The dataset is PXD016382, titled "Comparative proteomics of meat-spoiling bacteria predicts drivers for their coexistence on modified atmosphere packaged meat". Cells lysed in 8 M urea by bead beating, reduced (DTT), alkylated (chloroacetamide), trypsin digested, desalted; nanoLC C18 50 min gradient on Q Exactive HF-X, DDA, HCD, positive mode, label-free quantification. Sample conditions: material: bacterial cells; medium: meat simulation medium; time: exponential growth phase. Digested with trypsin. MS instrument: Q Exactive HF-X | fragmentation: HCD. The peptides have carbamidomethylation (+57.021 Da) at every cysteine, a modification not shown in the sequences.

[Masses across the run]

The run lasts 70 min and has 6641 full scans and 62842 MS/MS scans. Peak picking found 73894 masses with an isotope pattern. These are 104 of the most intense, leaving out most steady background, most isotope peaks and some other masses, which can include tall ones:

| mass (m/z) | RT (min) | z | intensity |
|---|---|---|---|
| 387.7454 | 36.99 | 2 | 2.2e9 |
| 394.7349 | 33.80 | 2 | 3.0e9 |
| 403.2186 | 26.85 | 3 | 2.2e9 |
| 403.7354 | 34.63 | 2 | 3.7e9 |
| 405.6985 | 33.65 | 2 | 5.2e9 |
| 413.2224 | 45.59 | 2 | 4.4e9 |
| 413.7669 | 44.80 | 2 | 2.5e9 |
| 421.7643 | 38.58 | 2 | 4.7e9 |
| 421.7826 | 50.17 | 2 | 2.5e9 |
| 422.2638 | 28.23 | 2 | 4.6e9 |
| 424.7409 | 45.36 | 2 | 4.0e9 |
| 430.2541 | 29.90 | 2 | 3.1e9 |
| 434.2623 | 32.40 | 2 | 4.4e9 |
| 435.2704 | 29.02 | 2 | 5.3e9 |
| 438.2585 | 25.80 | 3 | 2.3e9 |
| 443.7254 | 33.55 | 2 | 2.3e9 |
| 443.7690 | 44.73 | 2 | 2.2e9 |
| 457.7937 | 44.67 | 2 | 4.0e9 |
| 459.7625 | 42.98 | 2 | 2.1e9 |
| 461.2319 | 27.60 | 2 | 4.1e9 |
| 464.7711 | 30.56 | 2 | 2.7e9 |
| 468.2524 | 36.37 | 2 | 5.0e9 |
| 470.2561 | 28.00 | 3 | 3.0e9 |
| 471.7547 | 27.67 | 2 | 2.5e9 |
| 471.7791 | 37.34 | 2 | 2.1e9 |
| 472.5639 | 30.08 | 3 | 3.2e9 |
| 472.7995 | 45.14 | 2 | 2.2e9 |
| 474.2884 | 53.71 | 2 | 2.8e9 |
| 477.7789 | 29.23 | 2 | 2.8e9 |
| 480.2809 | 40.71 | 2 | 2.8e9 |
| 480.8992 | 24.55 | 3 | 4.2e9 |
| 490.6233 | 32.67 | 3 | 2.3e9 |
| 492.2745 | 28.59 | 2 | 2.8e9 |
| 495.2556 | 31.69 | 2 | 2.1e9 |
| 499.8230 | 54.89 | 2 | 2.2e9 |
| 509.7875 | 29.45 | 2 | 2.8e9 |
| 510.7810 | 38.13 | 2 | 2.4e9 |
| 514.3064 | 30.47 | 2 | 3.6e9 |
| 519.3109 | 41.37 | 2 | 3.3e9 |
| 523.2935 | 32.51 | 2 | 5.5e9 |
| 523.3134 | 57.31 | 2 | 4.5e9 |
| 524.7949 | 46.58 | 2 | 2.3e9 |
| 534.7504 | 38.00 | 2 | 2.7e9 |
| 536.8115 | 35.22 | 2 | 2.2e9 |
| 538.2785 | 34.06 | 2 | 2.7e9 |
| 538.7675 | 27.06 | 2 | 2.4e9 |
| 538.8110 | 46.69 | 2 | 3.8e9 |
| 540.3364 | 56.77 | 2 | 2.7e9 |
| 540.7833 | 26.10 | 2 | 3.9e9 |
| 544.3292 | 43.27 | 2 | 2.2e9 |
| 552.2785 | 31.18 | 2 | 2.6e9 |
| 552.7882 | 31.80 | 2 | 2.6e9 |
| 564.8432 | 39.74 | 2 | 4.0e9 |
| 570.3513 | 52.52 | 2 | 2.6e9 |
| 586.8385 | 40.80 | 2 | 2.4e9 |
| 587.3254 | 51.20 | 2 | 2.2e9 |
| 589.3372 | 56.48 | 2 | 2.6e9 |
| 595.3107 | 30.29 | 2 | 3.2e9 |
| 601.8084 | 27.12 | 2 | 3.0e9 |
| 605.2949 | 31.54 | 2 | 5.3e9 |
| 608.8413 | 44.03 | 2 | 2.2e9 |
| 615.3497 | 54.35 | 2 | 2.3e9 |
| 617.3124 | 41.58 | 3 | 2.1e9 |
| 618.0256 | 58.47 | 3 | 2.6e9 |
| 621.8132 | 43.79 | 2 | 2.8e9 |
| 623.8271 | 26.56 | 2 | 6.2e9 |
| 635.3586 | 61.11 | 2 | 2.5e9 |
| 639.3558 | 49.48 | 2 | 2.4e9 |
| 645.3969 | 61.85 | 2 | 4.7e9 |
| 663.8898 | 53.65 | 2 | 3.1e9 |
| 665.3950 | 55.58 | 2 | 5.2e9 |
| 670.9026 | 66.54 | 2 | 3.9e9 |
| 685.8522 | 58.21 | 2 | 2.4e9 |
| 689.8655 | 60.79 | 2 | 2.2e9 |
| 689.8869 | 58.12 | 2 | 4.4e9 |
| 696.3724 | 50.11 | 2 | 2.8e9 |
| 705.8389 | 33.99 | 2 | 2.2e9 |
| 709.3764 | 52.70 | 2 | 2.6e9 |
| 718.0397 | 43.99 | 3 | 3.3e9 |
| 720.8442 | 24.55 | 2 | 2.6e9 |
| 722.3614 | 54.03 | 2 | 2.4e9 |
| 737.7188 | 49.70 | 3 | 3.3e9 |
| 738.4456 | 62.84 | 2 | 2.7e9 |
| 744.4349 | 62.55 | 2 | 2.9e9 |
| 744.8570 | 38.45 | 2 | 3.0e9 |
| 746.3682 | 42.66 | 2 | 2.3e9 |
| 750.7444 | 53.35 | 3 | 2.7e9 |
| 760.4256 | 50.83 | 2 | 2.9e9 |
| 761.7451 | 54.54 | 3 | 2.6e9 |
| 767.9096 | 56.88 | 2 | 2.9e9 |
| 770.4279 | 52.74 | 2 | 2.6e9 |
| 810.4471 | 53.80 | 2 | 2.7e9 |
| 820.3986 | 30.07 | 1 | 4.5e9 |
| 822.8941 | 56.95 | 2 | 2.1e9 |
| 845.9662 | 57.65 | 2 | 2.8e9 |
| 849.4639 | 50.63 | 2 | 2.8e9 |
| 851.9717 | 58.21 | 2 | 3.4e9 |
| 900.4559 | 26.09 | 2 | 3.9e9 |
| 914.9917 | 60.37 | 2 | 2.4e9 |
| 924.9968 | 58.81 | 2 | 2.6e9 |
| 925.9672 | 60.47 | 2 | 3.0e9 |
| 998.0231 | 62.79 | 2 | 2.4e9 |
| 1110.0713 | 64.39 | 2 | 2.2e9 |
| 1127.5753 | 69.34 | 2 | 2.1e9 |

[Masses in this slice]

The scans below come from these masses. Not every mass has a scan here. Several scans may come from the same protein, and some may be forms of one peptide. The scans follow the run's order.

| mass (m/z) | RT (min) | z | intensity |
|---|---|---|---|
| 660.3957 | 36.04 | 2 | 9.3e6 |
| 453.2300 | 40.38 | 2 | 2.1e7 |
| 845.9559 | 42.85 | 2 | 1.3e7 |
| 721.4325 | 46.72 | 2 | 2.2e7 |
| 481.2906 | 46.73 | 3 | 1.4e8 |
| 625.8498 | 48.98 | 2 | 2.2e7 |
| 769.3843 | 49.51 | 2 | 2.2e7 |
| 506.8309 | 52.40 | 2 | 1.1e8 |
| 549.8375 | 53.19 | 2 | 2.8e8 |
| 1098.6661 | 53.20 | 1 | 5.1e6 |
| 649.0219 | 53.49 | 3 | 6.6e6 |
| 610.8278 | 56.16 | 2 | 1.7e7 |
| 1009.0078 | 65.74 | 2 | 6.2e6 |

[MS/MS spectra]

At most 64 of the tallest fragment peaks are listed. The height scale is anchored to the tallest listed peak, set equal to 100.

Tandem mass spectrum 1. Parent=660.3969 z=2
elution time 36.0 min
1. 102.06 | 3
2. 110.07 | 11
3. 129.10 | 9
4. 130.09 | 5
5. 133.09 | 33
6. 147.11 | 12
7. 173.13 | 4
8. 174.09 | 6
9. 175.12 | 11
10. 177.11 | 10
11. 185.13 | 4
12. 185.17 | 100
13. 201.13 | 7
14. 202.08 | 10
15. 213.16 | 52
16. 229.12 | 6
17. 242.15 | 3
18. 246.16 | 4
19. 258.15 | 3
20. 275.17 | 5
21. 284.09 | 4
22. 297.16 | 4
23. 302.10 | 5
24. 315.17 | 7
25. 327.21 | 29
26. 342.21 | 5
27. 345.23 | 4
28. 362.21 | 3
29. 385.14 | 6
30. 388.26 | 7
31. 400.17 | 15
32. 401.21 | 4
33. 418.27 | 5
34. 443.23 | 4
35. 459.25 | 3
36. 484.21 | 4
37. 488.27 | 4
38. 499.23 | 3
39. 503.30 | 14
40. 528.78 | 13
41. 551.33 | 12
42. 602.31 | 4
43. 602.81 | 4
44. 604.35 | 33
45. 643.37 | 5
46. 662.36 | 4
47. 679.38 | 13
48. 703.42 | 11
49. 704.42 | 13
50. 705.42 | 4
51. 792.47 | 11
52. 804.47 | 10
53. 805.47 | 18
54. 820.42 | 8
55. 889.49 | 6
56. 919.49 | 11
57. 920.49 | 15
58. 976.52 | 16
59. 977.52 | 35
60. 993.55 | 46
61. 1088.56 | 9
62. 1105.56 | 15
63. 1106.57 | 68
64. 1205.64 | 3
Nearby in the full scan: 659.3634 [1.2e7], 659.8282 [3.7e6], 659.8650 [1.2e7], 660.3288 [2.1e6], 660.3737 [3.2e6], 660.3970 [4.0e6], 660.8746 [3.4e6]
Best match: unassigned

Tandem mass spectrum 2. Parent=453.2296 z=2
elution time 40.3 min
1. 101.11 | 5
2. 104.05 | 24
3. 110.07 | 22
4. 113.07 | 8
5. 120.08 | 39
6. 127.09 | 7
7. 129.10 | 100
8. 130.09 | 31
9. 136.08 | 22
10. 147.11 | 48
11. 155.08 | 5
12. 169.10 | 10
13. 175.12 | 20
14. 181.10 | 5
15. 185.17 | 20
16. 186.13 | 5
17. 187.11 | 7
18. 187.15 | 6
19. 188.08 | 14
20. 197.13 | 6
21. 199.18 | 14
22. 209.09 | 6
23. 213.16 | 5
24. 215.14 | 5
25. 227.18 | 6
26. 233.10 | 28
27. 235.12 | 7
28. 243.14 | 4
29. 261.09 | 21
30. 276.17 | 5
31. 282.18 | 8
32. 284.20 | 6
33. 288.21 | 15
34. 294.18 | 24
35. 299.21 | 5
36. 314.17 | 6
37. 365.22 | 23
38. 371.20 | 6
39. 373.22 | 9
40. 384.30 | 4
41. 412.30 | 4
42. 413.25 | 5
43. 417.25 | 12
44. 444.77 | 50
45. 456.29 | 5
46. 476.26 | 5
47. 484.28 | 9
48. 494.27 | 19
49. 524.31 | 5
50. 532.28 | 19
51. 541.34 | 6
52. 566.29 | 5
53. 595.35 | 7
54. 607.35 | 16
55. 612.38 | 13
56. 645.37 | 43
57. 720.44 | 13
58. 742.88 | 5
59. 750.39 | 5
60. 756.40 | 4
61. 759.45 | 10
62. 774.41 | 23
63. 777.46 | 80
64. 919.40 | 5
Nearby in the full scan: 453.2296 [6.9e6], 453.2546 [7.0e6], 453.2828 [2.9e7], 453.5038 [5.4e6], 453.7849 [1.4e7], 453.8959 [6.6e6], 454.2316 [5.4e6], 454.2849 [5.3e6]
Best match: MEIDEIR (confidence 0.99)
Protein: Segregation and condensation protein B (scpB, A0AAW9JUC5)
Fragment annotation:
* 175.12 = y1
* 288.21 = y2
* 417.25 = y3
* 532.28 = y4
* 645.37 = y5
* 774.41 = y6
* 261.09 = b2
* 756.40 = y6-H2O
* 233.10 = a2
* 104.05 = imm(M)

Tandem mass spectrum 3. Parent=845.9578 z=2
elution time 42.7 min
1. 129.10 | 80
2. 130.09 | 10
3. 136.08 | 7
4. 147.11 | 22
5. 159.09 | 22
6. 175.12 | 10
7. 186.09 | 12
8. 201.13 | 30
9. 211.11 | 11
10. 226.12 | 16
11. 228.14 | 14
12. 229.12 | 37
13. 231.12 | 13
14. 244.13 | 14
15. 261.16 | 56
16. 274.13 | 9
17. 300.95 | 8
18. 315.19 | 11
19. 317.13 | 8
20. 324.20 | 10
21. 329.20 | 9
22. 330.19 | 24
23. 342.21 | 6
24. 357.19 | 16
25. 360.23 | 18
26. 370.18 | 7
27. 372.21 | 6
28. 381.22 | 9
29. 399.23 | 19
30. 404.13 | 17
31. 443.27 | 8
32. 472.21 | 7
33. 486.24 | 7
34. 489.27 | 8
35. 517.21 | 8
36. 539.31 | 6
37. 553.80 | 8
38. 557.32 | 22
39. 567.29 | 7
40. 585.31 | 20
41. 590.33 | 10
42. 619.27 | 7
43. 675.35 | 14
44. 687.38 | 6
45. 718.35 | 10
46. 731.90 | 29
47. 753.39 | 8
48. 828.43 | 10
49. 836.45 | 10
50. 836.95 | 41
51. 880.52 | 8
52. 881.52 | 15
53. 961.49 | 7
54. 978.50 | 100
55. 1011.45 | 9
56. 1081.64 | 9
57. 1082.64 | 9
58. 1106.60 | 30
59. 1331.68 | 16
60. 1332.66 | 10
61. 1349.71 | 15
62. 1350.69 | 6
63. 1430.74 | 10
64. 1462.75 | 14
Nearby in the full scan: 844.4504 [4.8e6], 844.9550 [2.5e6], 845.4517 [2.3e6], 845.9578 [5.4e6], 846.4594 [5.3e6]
Best match: not identified

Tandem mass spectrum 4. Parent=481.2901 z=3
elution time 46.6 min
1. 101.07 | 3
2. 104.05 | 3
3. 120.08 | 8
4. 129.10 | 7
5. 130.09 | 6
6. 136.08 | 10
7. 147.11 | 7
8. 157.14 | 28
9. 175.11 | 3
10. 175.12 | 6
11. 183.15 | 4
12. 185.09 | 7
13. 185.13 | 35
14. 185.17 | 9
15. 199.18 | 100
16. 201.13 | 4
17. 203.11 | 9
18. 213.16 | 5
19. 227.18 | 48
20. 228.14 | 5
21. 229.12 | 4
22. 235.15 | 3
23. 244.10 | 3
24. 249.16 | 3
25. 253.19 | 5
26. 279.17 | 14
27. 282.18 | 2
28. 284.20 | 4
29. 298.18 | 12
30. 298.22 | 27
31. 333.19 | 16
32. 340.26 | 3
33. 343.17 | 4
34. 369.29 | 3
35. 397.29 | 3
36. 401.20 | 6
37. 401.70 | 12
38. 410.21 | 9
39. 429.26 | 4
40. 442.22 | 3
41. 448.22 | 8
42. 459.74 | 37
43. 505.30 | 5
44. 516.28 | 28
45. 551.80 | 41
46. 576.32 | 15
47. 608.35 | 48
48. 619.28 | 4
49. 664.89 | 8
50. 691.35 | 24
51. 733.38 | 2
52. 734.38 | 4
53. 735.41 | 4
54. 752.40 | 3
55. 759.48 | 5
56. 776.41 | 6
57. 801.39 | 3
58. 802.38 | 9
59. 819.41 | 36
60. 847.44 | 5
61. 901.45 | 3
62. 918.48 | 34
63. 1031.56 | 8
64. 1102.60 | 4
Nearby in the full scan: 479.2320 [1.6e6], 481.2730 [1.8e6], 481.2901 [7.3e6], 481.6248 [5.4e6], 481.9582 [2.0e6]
Best match: LLLAIVQDKDSAR (confidence 0.99)
Protein: Cyclic-di-AMP receptor (RAK27_12025, A0AAW9K7J5)
Fragment annotation:
* 333.19 = y3
* 448.22 = y4
* 576.32 = y5
* 691.35 = y6
* 819.41 = y7
* 410.21 = y7^2
* 918.48 = y8
* 459.74 = y8^2
* 1031.56 = y9
* 516.28 = y9^2
* 1102.60 = y10
* 551.80 = y10^2
* 608.35 = y11^2
* 664.89 = y12^2
* 227.18 = b2
* 340.26 = b3
* 801.39 = y7-H2O
* 802.38 = y7-NH3
* 401.20 = y7-H2O^2
* 401.70 = y7-NH3^2
* 901.45 = y8-NH3
* 199.18 = a2
* 157.14 = int LA-CO
* 185.13 = int LA
* 185.17 = int IV-CO
* 213.16 = int IV
* 228.14 = int VQ
* 244.10 = int QD
* 284.20 = int AIV
* 298.22 = int LLA
* 343.17 = int VQD
* 397.29 = int LAIV
* 101.07 = imm(Q)

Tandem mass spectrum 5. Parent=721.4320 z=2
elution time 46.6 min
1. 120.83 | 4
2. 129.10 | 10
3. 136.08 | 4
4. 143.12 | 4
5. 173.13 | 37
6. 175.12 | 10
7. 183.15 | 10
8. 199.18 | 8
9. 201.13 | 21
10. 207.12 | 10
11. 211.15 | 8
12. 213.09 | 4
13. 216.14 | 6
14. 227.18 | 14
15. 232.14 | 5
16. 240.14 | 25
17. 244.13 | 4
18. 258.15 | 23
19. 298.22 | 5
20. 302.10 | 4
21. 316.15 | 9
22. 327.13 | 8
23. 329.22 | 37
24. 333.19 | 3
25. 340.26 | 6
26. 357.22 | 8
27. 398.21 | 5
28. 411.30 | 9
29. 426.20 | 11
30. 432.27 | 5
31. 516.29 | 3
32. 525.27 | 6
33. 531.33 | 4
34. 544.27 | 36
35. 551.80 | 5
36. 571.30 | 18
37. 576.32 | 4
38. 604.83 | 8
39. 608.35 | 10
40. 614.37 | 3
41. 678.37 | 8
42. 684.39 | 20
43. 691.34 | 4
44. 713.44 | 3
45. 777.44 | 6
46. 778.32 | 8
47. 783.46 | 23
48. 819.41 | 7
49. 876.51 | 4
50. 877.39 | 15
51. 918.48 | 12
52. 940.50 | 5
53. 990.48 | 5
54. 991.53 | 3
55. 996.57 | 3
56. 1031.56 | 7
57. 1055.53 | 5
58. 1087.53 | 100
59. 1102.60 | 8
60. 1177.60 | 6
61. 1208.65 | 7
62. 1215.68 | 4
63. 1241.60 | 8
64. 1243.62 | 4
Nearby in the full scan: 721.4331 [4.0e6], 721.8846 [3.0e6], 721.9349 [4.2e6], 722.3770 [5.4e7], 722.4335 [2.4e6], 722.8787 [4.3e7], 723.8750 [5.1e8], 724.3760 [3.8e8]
Same neutral mass as scan 4, in a different charge state and at about the same time. Shared peaks include that scan's y6, y7, y8, y9, y9^2, y10, y10^2 and y11^2.
Best match: LLLAIVQDKDSAR (confidence 0.99)
Protein: Cyclic-di-AMP receptor (RAK27_12025, A0AAW9K7J5)
Fragment annotation:
* 175.12 = y1
* 333.19 = y3
* 576.32 = y5
* 691.34 = y6
* 819.41 = y7
* 918.48 = y8
* 1031.56 = y9
* 516.29 = y9^2
* 1102.60 = y10
* 551.80 = y10^2
* 1215.68 = y11
* 608.35 = y11^2
* 227.18 = b2
* 340.26 = b3
* 411.30 = b4
* 199.18 = a2
Apparently also in the isolation window: SIDADYVM(+15.99)VTVGR, 2+, precursor 721.36. Ions: b2 201.13, y2 232.14, b3 316.15, y4 432.27, y5 531.33, y6 678.37, y7 777.44, y8 940.50, y9 1055.53, y11 1241.60

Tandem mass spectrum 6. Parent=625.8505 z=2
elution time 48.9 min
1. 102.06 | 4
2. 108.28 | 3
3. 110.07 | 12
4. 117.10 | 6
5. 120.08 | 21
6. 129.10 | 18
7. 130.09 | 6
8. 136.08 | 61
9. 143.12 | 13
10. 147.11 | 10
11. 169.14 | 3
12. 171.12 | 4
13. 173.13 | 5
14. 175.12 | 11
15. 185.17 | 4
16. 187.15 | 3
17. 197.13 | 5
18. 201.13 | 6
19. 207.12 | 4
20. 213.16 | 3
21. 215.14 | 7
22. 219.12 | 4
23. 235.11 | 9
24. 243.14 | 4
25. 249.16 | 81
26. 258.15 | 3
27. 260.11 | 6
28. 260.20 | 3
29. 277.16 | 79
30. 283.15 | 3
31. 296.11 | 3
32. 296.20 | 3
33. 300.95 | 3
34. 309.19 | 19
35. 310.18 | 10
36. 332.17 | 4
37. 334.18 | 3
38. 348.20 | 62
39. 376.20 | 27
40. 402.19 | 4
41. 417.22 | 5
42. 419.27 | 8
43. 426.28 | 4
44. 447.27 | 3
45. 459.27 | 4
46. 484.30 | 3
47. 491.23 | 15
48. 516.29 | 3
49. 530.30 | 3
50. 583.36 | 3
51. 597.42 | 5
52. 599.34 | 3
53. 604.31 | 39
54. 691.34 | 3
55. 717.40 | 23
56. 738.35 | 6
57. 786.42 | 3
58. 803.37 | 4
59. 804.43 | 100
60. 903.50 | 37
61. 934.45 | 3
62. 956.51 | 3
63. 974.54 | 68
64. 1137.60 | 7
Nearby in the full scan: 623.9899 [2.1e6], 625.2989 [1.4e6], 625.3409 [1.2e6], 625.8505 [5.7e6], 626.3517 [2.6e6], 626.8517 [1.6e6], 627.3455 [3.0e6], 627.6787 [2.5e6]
Best match: LYAVSIIDSNR (confidence 0.99)
Protein: PadR family transcriptional regulator (RAK27_01880, A0AAW9JYK1)
Fragment annotation:
* 175.12 = y1
* 376.20 = y3
* 491.23 = y4
* 604.31 = y5
* 717.40 = y6
* 804.43 = y7
* 903.50 = y8
* 974.54 = y9
* 1137.60 = y10
* 277.16 = b2
* 348.20 = b3
* 447.27 = b4
* 786.42 = y7-H2O
* 516.29 = b5-H2O
* 249.16 = a2
* 419.27 = a4
* 143.12 = int AV-CO
* 171.12 = int AV
* 173.13 = int SI-CO
* 201.13 = int SI
* 207.12 = int YA-CO
* 235.11 = int YA
* 258.15 = int AVS
* 334.18 = int YAV
* 136.08 = imm(Y)

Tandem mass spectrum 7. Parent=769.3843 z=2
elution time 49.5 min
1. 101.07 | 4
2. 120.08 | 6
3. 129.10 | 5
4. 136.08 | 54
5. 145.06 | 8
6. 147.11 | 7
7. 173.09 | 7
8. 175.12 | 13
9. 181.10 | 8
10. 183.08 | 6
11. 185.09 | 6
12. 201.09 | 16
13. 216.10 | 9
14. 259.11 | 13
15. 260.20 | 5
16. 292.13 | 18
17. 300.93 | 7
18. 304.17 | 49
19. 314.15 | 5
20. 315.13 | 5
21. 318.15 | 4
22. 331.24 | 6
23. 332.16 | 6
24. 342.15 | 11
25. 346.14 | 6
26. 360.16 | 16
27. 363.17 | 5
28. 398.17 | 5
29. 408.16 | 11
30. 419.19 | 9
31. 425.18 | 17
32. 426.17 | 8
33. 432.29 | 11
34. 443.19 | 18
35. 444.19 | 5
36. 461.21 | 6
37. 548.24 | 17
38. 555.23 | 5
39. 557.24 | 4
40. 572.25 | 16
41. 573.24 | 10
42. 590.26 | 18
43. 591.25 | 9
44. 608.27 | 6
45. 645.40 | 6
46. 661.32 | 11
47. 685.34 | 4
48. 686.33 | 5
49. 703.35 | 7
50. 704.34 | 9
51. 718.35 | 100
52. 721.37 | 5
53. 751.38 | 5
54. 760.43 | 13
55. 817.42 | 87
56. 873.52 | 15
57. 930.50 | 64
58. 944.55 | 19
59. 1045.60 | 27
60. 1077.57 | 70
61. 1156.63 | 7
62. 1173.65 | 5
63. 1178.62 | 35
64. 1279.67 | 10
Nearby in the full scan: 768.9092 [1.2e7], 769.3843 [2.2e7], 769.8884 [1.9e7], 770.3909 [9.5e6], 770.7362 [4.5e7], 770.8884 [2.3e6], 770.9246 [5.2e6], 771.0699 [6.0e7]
Best match: SGNTTFIVGIEDER (confidence 0.90)
Protein: Cyclic-di-AMP receptor (RAK27_12025, A0AAW9K7J5)
Fragment annotation:
* 175.12 = y1
* 304.17 = y2
* 419.19 = y3
* 548.24 = y4
* 661.32 = y5
* 718.35 = y6
* 817.42 = y7
* 930.50 = y8
* 1077.57 = y9
* 1178.62 = y10
* 1279.67 = y11
* 145.06 = b2
* 259.11 = b3
* 360.16 = b4
* 461.21 = b5
* 608.27 = b6
* 721.37 = b7
* 342.15 = b4-H2O
* 443.19 = b5-H2O
* 590.26 = b6-H2O
* 591.25 = b6-NH3
* 703.35 = b7-H2O
* 704.34 = b7-NH3
* 332.16 = a4
* 216.10 = int NT
* 120.08 = imm(F)

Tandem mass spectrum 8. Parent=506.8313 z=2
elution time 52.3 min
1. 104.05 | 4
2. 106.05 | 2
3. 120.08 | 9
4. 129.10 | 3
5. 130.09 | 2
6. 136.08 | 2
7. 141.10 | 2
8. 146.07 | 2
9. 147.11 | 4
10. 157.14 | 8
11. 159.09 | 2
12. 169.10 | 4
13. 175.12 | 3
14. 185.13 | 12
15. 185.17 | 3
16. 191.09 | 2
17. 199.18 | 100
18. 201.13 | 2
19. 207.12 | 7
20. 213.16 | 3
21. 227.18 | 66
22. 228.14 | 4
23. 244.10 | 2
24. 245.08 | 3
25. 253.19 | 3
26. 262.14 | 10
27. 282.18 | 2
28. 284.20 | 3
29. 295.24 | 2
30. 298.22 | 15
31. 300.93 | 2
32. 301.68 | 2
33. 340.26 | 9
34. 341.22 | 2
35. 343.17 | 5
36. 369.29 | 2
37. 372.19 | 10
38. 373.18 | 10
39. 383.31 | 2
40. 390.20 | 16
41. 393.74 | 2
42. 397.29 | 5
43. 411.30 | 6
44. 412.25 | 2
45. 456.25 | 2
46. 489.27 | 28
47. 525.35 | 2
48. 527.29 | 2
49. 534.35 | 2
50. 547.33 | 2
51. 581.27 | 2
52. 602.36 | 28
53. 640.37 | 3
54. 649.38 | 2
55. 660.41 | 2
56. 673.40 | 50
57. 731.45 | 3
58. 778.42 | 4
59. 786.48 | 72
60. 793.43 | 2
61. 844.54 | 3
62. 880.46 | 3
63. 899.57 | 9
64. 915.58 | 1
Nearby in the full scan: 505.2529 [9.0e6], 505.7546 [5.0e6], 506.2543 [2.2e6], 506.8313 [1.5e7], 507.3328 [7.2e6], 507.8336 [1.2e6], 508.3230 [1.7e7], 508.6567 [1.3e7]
Against scan 4, the neutral mass is about 429.20 Da lighter. The peaks in common include that scan's b2 and b3. Moved by the same mass: scan 4's y5 to 147.11 (y1 here), y6 to 262.14 (y2 here), y7 to 390.20 (y3 here), y8 to 489.27 (y4 here), y9 to 602.36 (y5 here).
Best match: LLLAIVQDK (confidence 0.75); LILAIVQDK (confidence 0.25)
Mass alone cannot separate the I and L versions.
Protein: Cyclic-di-AMP receptor (RAK27_12025, A0AAW9K7J5)
Fragment annotation under the best match:
* 147.11 = y1
* 262.14 = y2
* 390.20 = y3
* 489.27 = y4
* 602.36 = y5
* 301.68 = y5^2
* 673.40 = y6
* 786.48 = y7
* 393.74 = y7^2
* 899.57 = y8
* 227.18 = b2
* 340.26 = b3
* 411.30 = b4
* 129.10 = y1-H2O
* 130.09 = y1-NH3
* 372.19 = y3-H2O
* 373.18 = y3-NH3
* 199.18 = a2
* 383.31 = a4
* 157.14 = int LA-CO
* 185.13 = int LA
* 185.17 = int IV-CO
* 213.16 = int IV
* 228.14 = int VQ
* 244.10 = int QD
* 284.20 = int AIV
* 298.22 = int LLA
* 341.22 = int IVQ
* 343.17 = int VQD
* 397.29 = int LAIV
* 456.25 = int IVQD

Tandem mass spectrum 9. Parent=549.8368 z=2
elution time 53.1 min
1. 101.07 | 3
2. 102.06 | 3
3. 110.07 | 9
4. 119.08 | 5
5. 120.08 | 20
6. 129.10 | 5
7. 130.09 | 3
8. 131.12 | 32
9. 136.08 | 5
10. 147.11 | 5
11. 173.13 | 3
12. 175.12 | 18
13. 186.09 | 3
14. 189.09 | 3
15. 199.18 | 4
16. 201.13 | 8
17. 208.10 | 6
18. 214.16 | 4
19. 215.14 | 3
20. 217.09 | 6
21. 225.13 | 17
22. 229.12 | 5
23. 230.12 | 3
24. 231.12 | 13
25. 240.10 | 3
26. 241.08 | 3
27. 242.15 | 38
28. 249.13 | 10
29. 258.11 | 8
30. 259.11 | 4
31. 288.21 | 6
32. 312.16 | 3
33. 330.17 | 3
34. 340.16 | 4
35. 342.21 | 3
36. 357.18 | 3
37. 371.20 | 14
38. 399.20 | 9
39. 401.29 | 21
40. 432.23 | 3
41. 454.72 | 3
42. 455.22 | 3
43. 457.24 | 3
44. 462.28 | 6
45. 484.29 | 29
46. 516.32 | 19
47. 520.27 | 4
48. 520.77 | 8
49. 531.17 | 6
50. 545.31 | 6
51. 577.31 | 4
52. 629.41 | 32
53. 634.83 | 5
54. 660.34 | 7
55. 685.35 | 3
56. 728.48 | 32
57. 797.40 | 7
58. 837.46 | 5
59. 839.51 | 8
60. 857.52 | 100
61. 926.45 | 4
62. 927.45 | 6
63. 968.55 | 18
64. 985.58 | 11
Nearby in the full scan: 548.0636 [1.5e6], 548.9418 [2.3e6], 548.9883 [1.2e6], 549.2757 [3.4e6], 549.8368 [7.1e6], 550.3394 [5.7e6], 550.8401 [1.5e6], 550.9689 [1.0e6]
Best match: IQEVLDIIR (confidence 0.99)
Protein: Cyclic-di-AMP receptor (RAK27_12025, A0AAW9K7J5)
Fragment annotation:
* 175.12 = y1
* 288.21 = y2
* 401.29 = y3
* 516.32 = y4
* 629.41 = y5
* 728.48 = y6
* 857.52 = y7
* 985.58 = y8
* 242.15 = b2
* 371.20 = b3
* 839.51 = y7-H2O
* 968.55 = y8-NH3
* 484.29 = y8-H2O^2
* 225.13 = b2-NH3
* 214.16 = a2
* 201.13 = int EV-CO
* 229.12 = int EV
* 230.12 = int QE-CO
* 240.10 = int QE-H2O
* 258.11 = int QE
* 342.21 = int EVL
* 357.18 = int QEV
* 457.24 = int EVLD
* 101.07 = imm(Q)
* 102.06 = imm(E)
Apparently also in the isolation window: EFTDILEHDLQER, 3+, precursor 548.94. Ions: y3 432.23, y4 545.31, y5 660.34, y6 797.40, y7 926.45

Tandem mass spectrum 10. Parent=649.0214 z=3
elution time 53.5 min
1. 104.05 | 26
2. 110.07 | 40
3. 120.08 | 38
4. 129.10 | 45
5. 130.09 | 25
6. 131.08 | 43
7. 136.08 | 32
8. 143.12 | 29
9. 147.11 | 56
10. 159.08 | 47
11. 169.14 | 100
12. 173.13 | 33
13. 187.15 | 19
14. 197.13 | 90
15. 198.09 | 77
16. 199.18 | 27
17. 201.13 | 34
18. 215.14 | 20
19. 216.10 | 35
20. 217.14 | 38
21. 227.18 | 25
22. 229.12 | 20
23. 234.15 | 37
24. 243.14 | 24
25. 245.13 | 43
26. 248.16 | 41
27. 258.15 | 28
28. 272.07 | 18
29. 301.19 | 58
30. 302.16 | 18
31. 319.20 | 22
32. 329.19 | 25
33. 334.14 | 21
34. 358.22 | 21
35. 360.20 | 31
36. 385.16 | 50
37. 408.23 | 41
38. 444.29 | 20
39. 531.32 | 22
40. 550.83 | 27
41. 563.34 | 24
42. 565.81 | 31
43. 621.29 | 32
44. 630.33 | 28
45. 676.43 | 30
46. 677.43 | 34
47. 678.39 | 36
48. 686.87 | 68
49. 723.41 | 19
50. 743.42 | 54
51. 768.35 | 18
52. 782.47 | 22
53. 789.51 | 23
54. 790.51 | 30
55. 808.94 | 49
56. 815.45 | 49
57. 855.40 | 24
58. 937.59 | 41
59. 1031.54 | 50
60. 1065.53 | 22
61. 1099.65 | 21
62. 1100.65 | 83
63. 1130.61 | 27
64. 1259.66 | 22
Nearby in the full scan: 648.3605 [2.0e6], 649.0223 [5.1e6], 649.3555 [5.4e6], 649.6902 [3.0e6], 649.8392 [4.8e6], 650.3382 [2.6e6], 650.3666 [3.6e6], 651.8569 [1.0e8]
Best match: ASGLMLLEVGNHYQLATK (confidence 0.99)
Protein: Segregation and condensation protein B (scpB, A0AAW9JUC5)
Fragment annotation:
* 147.11 = y1
* 248.16 = y2
* 319.20 = y3
* 723.41 = y6
* 1031.54 = y9
* 1130.61 = y10
* 565.81 = y10^2
* 1259.66 = y11
* 630.33 = y11^2
* 686.87 = y12^2
* 743.42 = y13^2
* 808.94 = y14^2
* 159.08 = b2
* 216.10 = b3
* 329.19 = b4
* 815.45 = b8
* 129.10 = y1-H2O
* 130.09 = y1-NH3
* 301.19 = y3-H2O
* 198.09 = b3-H2O
* 131.08 = a2
* 258.15 = int SGL
* 302.16 = int GLM
* 358.22 = int LML
* 104.05 = imm(M)
* 110.07 = imm(H)
* 136.08 = imm(Y)

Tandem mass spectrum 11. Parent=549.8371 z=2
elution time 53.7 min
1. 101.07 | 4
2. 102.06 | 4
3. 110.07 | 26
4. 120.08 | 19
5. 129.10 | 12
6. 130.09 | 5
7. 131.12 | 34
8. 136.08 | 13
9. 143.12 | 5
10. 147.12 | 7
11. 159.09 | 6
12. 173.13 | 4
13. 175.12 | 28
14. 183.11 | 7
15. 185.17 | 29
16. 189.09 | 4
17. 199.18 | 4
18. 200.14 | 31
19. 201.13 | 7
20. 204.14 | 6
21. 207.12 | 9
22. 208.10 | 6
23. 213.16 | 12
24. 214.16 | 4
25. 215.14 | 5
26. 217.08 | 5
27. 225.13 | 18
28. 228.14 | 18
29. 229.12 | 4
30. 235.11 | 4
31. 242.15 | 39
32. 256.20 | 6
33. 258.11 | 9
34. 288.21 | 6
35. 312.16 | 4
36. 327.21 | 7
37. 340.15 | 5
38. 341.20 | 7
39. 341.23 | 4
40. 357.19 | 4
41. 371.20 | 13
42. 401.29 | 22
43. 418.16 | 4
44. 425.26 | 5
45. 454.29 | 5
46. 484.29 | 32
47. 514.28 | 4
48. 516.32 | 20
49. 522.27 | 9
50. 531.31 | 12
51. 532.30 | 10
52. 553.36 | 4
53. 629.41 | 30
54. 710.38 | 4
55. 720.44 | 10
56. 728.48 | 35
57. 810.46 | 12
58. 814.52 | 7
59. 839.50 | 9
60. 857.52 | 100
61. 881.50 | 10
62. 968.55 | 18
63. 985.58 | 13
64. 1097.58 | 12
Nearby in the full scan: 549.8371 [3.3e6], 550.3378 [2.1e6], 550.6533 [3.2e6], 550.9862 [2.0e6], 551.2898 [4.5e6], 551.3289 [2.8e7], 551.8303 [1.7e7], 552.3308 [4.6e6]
The same precursor as scan 9. Recurring here: scan 9's y1, y2, y3, y4, y5, y6, y7 and y8.
Best match: IQEVLDIIR (confidence 0.99)
Protein: Cyclic-di-AMP receptor (RAK27_12025, A0AAW9K7J5)
Fragment annotation:
* 175.12 = y1
* 288.21 = y2
* 401.29 = y3
* 516.32 = y4
* 629.41 = y5
* 728.48 = y6
* 857.52 = y7
* 985.58 = y8
* 242.15 = b2
* 371.20 = b3
* 839.50 = y7-H2O
* 968.55 = y8-NH3
* 484.29 = y8-H2O^2
* 225.13 = b2-NH3
* 214.16 = a2
* 201.13 = int EV-CO
* 229.12 = int EV
* 258.11 = int QE
* 101.07 = imm(Q)
* 102.06 = imm(E)
Apparently also in the isolation window: VINLLSEAGAEVIHGK, 3+, precursor 550.65. Ions: y1 147.12, y2 204.14, b2 213.16, b3 327.21, y3 341.20, y4 454.29, y5 553.36, y8 810.46, y9 881.50, y11 1097.58

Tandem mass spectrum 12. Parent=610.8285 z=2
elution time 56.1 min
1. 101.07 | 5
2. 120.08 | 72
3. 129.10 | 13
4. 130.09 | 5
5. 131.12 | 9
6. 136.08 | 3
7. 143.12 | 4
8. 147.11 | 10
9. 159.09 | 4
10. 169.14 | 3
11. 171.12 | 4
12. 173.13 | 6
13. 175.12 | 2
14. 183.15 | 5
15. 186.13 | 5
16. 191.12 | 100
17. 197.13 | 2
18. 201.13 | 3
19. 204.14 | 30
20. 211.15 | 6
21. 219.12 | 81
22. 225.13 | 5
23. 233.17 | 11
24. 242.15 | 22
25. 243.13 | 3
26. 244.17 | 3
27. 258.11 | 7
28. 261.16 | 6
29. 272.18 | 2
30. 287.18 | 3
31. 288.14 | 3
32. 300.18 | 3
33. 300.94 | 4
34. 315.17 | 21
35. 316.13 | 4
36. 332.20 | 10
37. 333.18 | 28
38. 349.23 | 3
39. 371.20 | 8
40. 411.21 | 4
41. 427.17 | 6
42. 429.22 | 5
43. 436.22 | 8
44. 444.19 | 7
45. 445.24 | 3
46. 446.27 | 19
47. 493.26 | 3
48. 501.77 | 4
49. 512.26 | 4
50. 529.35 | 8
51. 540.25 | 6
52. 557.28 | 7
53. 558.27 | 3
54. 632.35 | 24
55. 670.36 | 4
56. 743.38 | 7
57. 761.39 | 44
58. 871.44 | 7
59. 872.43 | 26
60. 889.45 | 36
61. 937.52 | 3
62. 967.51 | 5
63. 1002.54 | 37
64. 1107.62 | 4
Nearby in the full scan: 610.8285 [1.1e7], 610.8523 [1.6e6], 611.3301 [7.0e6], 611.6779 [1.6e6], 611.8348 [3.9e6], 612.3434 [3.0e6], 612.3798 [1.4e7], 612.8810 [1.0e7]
Best match: AFLQEWIEGK (confidence 0.99)
Protein: PadR family transcriptional regulator (RAK27_01880, A0AAW9JYK1)
Fragment annotation:
* 147.11 = y1
* 204.14 = y2
* 333.18 = y3
* 446.27 = y4
* 632.35 = y5
* 761.39 = y6
* 889.45 = y7
* 1002.54 = y8
* 501.77 = y8^2
* 219.12 = b2
* 332.20 = b3
* 129.10 = y1-H2O
* 130.09 = y1-NH3
* 186.13 = y2-H2O
* 315.17 = y3-H2O
* 743.38 = y6-H2O
* 872.43 = y7-NH3
* 436.22 = y7-H2O^2
* 493.26 = y8-NH3^2
* 871.44 = b7-NH3
* 191.12 = a2
* 233.17 = int FL-CO
* 242.15 = int LQ
* 258.11 = int QE
* 261.16 = int FL
* 288.14 = int EW-CO
* 316.13 = int EW
* 371.20 = int LQE
* 411.21 = int EWI-H2O
* 429.22 = int EWI
* 444.19 = int QEW
* 557.28 = int LQEW
* 558.27 = int EWIE
* 101.07 = imm(Q)
* 120.08 = imm(F)
* 159.09 = imm(W)

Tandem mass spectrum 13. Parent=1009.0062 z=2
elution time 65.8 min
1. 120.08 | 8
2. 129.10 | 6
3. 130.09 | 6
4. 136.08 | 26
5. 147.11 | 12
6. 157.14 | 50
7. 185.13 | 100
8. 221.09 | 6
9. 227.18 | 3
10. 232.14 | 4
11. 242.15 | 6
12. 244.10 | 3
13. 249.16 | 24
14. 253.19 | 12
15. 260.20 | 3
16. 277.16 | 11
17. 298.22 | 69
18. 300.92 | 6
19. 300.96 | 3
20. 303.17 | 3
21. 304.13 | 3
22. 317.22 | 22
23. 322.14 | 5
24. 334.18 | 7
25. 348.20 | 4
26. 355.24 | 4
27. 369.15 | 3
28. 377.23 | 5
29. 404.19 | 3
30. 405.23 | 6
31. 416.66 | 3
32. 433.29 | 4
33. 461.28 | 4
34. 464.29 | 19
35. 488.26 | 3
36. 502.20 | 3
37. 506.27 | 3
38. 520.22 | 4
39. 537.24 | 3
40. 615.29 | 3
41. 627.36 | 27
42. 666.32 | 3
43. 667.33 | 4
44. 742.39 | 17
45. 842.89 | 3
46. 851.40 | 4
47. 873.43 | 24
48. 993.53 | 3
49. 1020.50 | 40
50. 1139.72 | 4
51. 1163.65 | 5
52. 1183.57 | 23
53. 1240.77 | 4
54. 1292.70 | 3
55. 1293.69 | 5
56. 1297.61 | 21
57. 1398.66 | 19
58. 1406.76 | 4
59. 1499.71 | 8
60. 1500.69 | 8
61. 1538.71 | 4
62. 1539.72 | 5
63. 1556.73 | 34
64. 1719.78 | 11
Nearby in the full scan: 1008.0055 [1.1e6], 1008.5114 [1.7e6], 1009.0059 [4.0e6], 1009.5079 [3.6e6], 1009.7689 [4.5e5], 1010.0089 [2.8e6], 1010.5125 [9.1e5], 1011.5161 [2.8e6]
Best match: AILYGTTNYFMDYFGLK (confidence 0.99)
Protein: Segregation and condensation protein B (scpB, A0AAW9JUC5)
Fragment annotation:
* 147.11 = y1
* 260.20 = y2
* 317.22 = y3
* 464.29 = y4
* 627.36 = y5
* 742.39 = y6
* 873.43 = y7
* 1020.50 = y8
* 1183.57 = y9
* 1297.61 = y10
* 1398.66 = y11
* 1499.71 = y12
* 1556.73 = y13
* 1719.78 = y14
* 185.13 = b2
* 298.22 = b3
* 461.28 = b4
* 129.10 = y1-H2O
* 130.09 = y1-NH3
* 1538.71 = y13-H2O
* 851.40 = y14-H2O^2
* 157.14 = a2
* 433.29 = a4
* 221.09 = int YG
* 227.18 = int IL
* 249.16 = int LY-CO
* 277.16 = int LY
* 304.13 = int YGT-H2O
* 322.14 = int YGT
* 334.18 = int LYG
* 120.08 = imm(F)
* 136.08 = imm(Y)
* 1539.72 = y13-H2O 13C

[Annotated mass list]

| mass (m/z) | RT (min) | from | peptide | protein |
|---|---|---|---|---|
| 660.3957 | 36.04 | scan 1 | unassigned | - |
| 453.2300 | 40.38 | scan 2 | MEIDEIR | scpB |
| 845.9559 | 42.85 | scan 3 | unassigned | - |
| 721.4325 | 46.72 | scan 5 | LLLAIVQDKDSAR | Cyclic-di-AMP receptor (A0AAW9K7J5) |
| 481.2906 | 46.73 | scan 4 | LLLAIVQDKDSAR | Cyclic-di-AMP receptor (A0AAW9K7J5) |
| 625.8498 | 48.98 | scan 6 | LYAVSIIDSNR | PadR family transcriptional regulator (A0AAW9JYK1) |
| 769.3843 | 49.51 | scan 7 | SGNTTFIVGIEDER | Cyclic-di-AMP receptor (A0AAW9K7J5) |
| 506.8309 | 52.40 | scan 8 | LLLAIVQDK (I or L uncertain) | Cyclic-di-AMP receptor (A0AAW9K7J5) |
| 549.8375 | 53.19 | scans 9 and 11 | IQEVLDIIR | Cyclic-di-AMP receptor (A0AAW9K7J5) |
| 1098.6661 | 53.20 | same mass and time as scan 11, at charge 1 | IQEVLDIIR | Cyclic-di-AMP receptor (A0AAW9K7J5) |
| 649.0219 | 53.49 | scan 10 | ASGLMLLEVGNHYQLATK | scpB |
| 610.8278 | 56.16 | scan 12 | AFLQEWIEGK | PadR family transcriptional regulator (A0AAW9JYK1) |
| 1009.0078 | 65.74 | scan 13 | AILYGTTNYFMDYFGLK | scpB |

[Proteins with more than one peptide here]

- Scans 2, 10 and 13: 3 peptides of Segregation and condensation protein B (scpB, A0AAW9JUC5). These scans cover residues 51-68, 107-113 and 142-158 of its 194 residues.
- Scans 4, 5, 7, 8, 9 and 11: 4 peptides of Cyclic-di-AMP receptor (RAK27_12025, A0AAW9K7J5). These scans cover residues 3-15 and 39-61 of its 109 residues.
- Scans 6 and 12: 2 peptides of PadR family transcriptional regulator (RAK27_01880, A0AAW9JYK1). These scans cover residues 72-81 and 95-105 of its 180 residues.